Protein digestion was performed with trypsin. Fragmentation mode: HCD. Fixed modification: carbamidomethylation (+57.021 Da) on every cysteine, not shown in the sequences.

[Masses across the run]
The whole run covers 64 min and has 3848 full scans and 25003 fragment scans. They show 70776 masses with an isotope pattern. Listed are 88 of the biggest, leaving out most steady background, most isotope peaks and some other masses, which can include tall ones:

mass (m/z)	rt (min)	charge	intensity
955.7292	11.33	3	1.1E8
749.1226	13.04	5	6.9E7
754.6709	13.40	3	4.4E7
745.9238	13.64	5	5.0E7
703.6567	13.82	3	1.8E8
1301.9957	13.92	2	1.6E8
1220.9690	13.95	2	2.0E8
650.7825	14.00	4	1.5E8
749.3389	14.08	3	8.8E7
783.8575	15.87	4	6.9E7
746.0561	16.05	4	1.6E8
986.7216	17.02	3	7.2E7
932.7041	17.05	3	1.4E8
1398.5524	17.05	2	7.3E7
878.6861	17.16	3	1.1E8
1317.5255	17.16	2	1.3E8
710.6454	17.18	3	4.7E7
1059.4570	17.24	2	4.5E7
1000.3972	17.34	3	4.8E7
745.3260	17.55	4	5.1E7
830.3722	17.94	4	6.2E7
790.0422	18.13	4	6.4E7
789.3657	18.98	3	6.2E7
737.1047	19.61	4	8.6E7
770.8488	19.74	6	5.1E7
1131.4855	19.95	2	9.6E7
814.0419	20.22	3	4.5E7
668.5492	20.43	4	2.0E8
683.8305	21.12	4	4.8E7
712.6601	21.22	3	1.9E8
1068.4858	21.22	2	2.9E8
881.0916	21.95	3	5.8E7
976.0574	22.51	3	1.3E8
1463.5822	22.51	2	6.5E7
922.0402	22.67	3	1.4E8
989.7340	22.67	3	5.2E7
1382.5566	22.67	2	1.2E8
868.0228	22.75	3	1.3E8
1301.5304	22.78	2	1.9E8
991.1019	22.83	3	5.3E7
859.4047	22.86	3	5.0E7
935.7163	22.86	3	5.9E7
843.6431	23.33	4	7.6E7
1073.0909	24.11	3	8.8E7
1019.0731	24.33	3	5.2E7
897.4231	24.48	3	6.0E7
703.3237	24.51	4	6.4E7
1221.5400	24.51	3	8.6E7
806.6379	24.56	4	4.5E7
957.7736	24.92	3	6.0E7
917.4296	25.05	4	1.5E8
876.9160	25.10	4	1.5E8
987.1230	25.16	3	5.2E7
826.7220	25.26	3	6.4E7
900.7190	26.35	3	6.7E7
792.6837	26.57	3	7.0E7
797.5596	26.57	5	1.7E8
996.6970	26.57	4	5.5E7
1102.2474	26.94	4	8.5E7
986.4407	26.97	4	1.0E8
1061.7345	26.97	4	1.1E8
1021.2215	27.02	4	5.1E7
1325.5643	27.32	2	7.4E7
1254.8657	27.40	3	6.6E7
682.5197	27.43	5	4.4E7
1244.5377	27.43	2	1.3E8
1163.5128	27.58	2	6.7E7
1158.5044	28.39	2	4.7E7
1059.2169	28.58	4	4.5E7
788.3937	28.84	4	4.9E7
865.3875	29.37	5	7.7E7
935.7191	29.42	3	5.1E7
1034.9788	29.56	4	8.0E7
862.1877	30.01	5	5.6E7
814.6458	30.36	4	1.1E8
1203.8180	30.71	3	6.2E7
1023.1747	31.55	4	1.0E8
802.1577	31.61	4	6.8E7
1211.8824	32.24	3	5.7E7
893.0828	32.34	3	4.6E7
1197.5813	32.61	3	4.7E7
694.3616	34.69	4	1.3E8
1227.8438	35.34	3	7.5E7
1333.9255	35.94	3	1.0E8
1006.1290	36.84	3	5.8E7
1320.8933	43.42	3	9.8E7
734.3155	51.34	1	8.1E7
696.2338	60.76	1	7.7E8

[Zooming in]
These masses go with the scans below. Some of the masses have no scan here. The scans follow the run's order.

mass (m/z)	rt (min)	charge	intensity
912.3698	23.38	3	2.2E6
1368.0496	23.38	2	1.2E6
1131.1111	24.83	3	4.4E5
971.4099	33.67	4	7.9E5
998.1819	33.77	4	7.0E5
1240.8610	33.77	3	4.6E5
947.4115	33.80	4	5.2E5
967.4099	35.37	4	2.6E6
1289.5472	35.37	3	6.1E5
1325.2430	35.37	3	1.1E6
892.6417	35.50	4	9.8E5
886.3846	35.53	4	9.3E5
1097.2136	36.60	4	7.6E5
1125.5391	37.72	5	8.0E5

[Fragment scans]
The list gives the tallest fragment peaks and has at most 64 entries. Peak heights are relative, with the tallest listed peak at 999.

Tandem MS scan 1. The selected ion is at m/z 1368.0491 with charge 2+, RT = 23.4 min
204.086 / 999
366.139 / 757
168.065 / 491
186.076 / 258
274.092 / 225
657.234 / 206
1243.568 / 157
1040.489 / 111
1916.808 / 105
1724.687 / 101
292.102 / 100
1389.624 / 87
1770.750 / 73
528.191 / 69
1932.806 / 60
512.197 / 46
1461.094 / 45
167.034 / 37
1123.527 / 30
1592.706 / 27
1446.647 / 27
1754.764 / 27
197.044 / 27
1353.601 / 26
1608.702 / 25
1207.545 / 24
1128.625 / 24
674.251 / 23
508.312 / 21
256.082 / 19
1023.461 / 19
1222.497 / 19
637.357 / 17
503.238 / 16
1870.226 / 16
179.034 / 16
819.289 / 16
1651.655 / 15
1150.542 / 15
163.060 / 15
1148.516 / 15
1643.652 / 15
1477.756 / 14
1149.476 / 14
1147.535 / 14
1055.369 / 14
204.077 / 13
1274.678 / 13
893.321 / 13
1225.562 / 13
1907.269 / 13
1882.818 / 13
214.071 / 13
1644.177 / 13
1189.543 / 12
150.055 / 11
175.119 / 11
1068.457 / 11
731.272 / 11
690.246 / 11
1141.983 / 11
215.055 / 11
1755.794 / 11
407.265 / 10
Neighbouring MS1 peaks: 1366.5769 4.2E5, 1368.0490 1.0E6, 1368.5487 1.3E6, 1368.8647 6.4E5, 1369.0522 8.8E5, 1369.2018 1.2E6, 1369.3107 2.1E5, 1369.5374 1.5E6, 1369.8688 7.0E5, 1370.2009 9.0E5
Fragment matches: y(3) +FLK at 407.265, y(4) +T at 508.312, y(5) +E at 637.357, ox HexNAc-2H2O at 168.065, ox HexNAc-H2O at 186.076, ox HexNAc at 204.086, ox NeuAc-H2O at 274.092, ox NeuAc at 292.102, ox HexHexNAc at 366.139, ox HexHexNAcFuc at 512.197, ox Hex2HexNAc at 528.191, ox HexHexNAcNeuAc at 657.234, Y0 at 1040.489, Y1 at 1243.568, Y1+Fuc at 1389.624, Y2 at 1446.647, Y2+Fuc at 1592.706, Y3 at 1608.702, Y4 at 1770.750, Y5 at 1932.806
Peptide: N(HexNAc3Hex4Fuc1NeuAc1)SSDETFLK
Confidence in the match: 90%

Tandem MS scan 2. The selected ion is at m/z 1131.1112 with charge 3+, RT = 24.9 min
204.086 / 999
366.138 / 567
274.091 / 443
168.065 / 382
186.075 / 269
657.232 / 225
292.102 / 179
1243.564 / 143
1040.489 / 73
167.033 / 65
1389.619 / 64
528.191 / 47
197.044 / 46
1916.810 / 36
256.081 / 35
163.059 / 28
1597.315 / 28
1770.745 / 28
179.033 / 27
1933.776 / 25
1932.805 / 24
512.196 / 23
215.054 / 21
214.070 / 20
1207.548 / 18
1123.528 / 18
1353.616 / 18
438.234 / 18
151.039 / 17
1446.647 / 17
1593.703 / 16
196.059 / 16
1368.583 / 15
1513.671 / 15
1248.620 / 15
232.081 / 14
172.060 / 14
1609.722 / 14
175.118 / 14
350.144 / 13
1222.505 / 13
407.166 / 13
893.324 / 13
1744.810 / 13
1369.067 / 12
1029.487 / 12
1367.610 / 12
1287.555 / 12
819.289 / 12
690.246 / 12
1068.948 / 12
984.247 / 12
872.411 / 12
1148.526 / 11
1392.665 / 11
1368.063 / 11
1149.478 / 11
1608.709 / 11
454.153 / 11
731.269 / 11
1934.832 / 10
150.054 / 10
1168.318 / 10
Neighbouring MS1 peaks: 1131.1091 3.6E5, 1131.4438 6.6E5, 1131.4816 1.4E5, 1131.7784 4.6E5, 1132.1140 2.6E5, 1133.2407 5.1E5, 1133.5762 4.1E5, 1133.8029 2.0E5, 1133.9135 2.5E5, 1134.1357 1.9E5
Fragment matches: none made
Peptide: none found

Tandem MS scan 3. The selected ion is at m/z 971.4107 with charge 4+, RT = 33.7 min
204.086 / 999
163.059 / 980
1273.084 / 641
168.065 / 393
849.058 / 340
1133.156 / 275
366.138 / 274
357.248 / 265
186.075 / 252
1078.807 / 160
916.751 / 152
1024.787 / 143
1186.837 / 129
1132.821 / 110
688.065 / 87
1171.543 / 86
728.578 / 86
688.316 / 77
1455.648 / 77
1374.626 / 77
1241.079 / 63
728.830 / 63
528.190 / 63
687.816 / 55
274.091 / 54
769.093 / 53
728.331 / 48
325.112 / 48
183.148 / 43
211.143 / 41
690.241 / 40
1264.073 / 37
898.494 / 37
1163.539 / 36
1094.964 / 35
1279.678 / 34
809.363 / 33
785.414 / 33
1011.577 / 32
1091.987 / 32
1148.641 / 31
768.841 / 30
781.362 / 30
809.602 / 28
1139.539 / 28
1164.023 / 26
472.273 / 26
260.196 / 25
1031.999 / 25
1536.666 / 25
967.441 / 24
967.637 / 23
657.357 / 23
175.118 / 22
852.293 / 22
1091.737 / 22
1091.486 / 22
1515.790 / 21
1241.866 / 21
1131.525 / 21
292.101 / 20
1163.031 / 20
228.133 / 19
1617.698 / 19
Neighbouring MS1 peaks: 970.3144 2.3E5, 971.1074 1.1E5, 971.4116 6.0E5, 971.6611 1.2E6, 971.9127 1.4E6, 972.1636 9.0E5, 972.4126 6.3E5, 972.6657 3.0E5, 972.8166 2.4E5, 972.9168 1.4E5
Fragment matches: y(2) +LK at 260.196, y(3) +P at 357.248, y(4) +D at 472.273, y(6) +NA at 657.357, y(7) +Q at 785.414, y(8) +L at 898.494, y(9) +L at 1011.577, y(10) +H at 1148.641, y(11) +M at 1279.678, y(13) +HV at 1515.790, ox HexNAc-2H2O at 168.065, ox HexNAc-H2O at 186.075, ox HexNAc at 204.086, ox HexHexNAc at 366.138, ox Hex2HexNAc at 528.190, Y2(4+) at 687.816, Y3(4+) at 728.331, Y4(4+) at 768.841, Y0(3+) at 781.362, Y5(4+) at 809.363, Y1(3+) at 849.058, Y2(3+) at 916.751, Y4(3+) at 1024.787, Y5(3+) at 1078.807, Y0(2+) at 1171.543, Y1(2+) at 1273.084, Y2(2+) at 1374.626, Y3(2+) at 1455.648, Y4(2+) at 1536.666, Y5(2+) at 1617.698, int(PL-CO) at 183.148, int(PL) at 211.143, Y2(4+) M+1 at 688.065, Y2(4+) M+2 at 688.316, Y3(4+) M+1 at 728.578, Y3(4+) M+2 at 728.830, Y4(4+) M+1 at 769.093
Peptide: YGNM(ox)TEDHVMHLLQNADPLK plus an N-glycan near 1541 Da; its composition is open
Confidence in the match: 90%

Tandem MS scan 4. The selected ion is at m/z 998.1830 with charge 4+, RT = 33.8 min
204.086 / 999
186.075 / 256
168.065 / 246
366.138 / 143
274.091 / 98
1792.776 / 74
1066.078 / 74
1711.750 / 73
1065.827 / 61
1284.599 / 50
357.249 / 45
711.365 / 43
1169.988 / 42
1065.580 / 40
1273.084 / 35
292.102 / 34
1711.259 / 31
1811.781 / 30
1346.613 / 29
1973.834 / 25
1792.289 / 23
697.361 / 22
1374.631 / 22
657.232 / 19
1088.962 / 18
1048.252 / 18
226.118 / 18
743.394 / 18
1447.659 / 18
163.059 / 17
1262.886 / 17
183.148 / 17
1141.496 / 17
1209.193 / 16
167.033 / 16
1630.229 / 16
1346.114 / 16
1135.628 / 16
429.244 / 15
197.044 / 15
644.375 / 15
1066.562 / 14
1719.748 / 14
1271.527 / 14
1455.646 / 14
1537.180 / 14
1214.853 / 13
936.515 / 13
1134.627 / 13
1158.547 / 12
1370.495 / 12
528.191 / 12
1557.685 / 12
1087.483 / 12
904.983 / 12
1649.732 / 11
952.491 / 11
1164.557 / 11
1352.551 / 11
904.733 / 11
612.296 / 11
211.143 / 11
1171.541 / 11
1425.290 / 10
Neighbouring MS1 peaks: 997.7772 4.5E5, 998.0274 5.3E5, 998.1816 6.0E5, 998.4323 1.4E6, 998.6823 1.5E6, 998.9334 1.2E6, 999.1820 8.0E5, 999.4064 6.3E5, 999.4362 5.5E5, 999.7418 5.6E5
Fragment matches: none made
Peptide: none found

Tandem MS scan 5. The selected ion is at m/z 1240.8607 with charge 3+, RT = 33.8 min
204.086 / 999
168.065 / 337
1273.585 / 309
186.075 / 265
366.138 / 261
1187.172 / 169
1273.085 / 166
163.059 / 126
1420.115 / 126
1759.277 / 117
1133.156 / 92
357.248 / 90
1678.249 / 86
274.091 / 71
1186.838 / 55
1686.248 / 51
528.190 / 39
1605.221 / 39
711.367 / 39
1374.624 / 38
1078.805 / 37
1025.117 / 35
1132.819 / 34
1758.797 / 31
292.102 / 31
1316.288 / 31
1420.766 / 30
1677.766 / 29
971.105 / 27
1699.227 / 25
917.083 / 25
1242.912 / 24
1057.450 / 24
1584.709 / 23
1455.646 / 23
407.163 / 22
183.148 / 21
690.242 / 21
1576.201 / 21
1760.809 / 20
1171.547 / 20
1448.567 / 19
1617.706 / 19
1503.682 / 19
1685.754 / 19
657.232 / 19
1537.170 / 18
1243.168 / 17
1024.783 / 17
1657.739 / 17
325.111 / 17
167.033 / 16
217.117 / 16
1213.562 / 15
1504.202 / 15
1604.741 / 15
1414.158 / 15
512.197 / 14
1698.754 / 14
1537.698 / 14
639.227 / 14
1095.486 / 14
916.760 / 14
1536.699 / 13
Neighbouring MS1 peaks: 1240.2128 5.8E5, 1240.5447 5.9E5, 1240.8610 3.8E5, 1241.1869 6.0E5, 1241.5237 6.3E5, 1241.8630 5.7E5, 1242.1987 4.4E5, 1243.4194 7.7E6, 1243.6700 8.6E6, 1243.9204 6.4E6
Fragment matches: none made
Peptide: no reliable match

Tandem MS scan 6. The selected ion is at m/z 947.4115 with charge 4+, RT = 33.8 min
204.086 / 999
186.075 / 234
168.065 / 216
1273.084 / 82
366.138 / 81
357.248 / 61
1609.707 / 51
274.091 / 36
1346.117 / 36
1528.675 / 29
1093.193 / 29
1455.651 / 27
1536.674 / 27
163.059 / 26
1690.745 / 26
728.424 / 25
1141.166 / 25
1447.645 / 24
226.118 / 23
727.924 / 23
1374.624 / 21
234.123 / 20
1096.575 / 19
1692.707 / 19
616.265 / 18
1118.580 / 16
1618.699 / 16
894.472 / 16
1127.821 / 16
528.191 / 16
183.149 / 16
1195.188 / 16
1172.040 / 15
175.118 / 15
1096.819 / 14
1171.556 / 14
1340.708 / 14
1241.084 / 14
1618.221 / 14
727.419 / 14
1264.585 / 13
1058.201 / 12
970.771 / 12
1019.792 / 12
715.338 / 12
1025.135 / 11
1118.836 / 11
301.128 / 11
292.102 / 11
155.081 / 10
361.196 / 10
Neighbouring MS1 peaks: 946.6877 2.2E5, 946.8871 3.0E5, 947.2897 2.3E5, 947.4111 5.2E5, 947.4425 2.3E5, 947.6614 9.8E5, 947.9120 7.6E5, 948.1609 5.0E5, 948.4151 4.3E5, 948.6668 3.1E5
Fragment matches: none made
Peptide: unknown

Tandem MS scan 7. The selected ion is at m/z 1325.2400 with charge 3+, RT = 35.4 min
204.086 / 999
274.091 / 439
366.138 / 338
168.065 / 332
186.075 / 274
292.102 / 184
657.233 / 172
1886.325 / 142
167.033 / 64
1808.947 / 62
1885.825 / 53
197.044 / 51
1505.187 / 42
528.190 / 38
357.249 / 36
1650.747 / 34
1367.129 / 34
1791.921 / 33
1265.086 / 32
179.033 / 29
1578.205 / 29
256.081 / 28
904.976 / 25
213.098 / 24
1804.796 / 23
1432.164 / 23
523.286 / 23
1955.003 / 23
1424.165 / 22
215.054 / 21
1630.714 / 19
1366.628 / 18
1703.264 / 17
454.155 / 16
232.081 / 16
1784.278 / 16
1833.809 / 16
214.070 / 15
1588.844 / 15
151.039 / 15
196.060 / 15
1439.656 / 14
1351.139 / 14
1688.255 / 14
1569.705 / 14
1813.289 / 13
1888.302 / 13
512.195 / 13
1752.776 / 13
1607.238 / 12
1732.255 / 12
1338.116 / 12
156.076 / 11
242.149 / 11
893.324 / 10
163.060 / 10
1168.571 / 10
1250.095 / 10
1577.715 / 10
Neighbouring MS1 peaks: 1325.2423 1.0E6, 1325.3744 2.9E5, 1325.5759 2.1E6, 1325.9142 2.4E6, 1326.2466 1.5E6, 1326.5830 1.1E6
Fragment matches: none made
Peptide: none found

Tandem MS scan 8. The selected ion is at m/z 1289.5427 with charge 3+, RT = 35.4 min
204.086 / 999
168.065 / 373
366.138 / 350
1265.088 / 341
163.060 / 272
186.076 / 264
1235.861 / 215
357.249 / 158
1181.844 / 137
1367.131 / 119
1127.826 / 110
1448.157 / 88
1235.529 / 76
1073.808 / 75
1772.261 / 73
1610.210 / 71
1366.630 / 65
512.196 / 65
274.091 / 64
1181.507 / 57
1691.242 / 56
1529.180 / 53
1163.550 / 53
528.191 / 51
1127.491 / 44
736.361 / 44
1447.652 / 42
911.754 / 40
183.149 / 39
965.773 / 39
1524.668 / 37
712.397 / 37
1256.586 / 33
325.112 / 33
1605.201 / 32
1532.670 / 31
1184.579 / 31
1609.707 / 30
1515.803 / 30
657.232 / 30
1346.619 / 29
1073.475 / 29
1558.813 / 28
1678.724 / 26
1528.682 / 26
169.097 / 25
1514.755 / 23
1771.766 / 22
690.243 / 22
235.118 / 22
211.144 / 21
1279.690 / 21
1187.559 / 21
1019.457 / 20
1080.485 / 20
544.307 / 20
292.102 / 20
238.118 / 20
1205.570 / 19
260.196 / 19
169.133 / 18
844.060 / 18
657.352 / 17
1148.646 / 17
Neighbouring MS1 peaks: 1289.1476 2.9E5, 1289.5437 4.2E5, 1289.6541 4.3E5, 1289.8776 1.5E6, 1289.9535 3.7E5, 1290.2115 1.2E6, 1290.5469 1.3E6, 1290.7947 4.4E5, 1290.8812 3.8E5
Fragment matches: y(2) +LK at 260.196, y(3) +P at 357.249, y(6) +NAD at 657.352, y(10) at 1148.646, y(11) +M at 1279.690, y(13) +HV at 1515.803, b(13)-NH3 at 1524.668, ox HexNAc-2H2O at 168.065, ox HexNAc-H2O at 186.076, ox HexNAc at 204.086, ox HexHexNAc at 366.138, ox Hex2HexNAc at 528.191, Y4(3+) at 1019.457, Y5(3+) at 1073.475, Y0(2+) at 1163.550, Y1(2+) at 1265.088, Y2(2+) at 1366.630, Y3(2+) at 1447.652, Y4(2+) at 1528.682, Y5(2+) at 1609.707, int(PL-CO) at 183.149, int(PL) at 211.144, Y5(3+) M+1 at 1073.808, Y2(2+) M+1 at 1367.131, Y3(2+) M+1 at 1448.157, Y4(2+) M+1 at 1529.180, Y5(2+) M+1 at 1610.210
Peptide: YGNMTEDHVMHLLQNADPLK carrying about 1541 Da of N-glycan of unsettled composition
Confidence in the match: 90%

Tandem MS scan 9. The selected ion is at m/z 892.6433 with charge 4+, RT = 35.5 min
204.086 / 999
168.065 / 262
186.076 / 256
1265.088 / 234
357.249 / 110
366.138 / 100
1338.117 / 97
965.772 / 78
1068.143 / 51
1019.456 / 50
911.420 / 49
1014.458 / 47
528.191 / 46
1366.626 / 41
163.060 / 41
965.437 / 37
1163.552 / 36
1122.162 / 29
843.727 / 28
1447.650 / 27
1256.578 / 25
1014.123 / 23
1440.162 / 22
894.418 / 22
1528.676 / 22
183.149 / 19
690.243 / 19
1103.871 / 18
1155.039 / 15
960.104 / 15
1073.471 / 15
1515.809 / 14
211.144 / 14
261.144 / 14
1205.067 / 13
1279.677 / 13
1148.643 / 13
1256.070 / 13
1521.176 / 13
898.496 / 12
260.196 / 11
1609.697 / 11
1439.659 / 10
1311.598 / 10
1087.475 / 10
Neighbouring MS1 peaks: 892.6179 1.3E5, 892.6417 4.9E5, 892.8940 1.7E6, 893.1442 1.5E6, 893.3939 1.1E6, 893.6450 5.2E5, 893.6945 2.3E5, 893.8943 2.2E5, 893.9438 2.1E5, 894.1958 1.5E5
Fragment matches: y(2) +LK at 260.196, y(3) +P at 357.249, y(8) at 898.496, y(10) +HL at 1148.643, y(11) +M at 1279.677, y(13) +HV at 1515.809, ox HexNAc-2H2O at 168.065, ox HexNAc-H2O at 186.076, ox HexNAc at 204.086, ox HexHexNAc at 366.138, ox Hex2HexNAc at 528.191, Y1(3+) at 843.727, Y2(3+) at 911.420, Y2+Fuc(3+) at 960.104, Y3(3+) at 965.437, Y4(3+) at 1019.456, Y5(3+) at 1073.471, Y0(2+) at 1163.552, Y1(2+) at 1265.088, Y1+Fuc(2+) at 1338.117, Y2(2+) at 1366.626, Y2+Fuc(2+) at 1439.659, Y3(2+) at 1447.650, Y4(2+) at 1528.676, Y5(2+) at 1609.697, int(PL-CO) at 183.149, int(PL) at 211.144, Y3(3+) M+1 at 965.772, Y2+Fuc(2+) M+1 at 1440.162
Peptide: YGN(HexNAc3Hex3Fuc1)MTEDHVMHLLQNADPLK
Confidence in the match: 90%

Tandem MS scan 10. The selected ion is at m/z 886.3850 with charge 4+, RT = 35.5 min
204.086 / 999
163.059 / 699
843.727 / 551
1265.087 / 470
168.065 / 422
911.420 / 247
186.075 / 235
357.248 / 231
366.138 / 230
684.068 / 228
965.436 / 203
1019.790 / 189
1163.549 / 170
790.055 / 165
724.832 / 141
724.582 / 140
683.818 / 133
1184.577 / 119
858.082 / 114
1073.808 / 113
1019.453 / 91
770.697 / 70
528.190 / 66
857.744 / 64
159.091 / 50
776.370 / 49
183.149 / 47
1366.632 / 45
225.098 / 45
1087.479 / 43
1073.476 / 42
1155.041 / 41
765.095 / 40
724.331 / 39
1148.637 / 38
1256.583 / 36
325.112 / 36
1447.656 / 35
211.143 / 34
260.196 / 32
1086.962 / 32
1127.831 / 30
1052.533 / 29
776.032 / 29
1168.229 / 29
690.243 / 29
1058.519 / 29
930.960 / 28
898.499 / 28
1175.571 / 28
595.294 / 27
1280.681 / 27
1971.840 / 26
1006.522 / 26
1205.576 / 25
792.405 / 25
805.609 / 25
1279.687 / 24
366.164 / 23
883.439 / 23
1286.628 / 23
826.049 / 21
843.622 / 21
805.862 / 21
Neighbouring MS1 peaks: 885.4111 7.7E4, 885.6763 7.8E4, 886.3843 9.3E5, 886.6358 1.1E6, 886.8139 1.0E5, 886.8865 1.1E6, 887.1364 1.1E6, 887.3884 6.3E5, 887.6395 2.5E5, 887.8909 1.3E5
Fragment matches: y(2) +LK at 260.196, y(3) +P at 357.248, y(8) at 898.499, y(10) +HL at 1148.637, y(11) +M at 1279.687, y(16)(2+) at 930.960, ox HexNAc-2H2O at 168.065, ox HexNAc-H2O at 186.075, ox HexNAc at 204.086, ox HexHexNAc at 366.138, ox Hex2HexNAc at 528.190, Y2(4+) at 683.818, Y3(4+) at 724.331, Y0(3+) at 776.032, Y1(3+) at 843.727, Y2(3+) at 911.420, Y3(3+) at 965.436, Y4(3+) at 1019.453, Y5(3+) at 1073.476, Y0(2+) at 1163.549, Y1(2+) at 1265.087, Y2(2+) at 1366.632, Y3(2+) at 1447.656, int(PL-CO) at 183.149, int(PL) at 211.143, Y2(4+) M+1 at 684.068, Y0(3+) M+1 at 776.370, Y4(3+) M+1 at 1019.790, Y5(3+) M+1 at 1073.808, y(11) M+1 at 1280.681
Peptide: YGN(HexNAc2Hex5)MTEDHVMHLLQNADPLK
Confidence in the match: 90%

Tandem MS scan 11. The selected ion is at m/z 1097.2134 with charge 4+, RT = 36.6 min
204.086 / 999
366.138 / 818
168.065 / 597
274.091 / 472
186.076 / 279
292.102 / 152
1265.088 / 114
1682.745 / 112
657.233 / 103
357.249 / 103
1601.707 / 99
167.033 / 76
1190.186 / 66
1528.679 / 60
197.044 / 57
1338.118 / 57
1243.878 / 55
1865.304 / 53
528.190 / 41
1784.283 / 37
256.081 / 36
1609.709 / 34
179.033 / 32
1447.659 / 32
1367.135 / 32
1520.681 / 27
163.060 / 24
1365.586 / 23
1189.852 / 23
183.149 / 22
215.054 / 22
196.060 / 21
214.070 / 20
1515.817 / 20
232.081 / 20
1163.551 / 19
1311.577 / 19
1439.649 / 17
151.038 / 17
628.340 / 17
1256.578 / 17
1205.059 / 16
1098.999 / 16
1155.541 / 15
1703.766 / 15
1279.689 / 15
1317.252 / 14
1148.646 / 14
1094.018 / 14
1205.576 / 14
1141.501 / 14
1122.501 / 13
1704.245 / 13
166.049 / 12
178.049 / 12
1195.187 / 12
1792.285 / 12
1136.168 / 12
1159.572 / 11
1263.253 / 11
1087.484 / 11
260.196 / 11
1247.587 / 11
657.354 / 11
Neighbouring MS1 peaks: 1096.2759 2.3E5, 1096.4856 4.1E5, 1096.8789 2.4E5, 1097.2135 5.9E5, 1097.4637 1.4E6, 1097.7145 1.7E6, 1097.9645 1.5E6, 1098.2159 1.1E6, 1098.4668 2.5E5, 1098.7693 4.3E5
Fragment matches: y(2) +LK at 260.196, y(3) +P at 357.249, y(6) +NAD at 657.354, y(10) at 1148.646, y(11) +M at 1279.689, y(13) +HV at 1515.817, ox HexNAc-2H2O at 168.065, ox HexNAc-H2O at 186.076, ox HexNAc at 204.086, ox NeuAc-H2O at 274.091, ox NeuAc at 292.102, ox HexHexNAc at 366.138, ox Hex2HexNAc at 528.190, ox HexHexNAcNeuAc at 657.233, Y0(2+) at 1163.551, Y1(2+) at 1265.088, Y1+Fuc(2+) at 1338.118, Y2+Fuc(2+) at 1439.649, Y3(2+) at 1447.659, Y4(2+) at 1528.679, Y5(2+) at 1609.709
Peptide: YGN(HexNAc4Hex5Fuc1NeuAc1)MTEDHVMHLLQNADPLK
Confidence in the match: 90%

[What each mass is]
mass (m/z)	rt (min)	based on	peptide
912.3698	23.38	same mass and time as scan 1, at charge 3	N(HexNAc3Hex4Fuc1NeuAc1)SSDETFLK
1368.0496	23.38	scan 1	N(HexNAc3Hex4Fuc1NeuAc1)SSDETFLK
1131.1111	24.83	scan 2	unknown
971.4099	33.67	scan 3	YGNM(ox)TEDHVMHLLQNADPLK plus an N-glycan near 1541 Da; its composition is open
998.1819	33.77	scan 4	unknown
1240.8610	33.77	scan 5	unknown
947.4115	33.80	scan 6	unknown
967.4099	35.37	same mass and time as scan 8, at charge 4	YGNMTEDHVMHLLQNADPLK with an N-glycan of about 1541 Da, composition not settled
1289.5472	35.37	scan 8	YGNMTEDHVMHLLQNADPLK with an N-glycan of about 1541 Da, composition not settled
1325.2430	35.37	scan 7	unknown
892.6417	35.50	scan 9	YGN(HexNAc3Hex3Fuc1)MTEDHVMHLLQNADPLK
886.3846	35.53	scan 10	YGN(HexNAc2Hex5)MTEDHVMHLLQNADPLK
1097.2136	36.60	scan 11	YGN(HexNAc4Hex5Fuc1NeuAc1)MTEDHVMHLLQNADPLK
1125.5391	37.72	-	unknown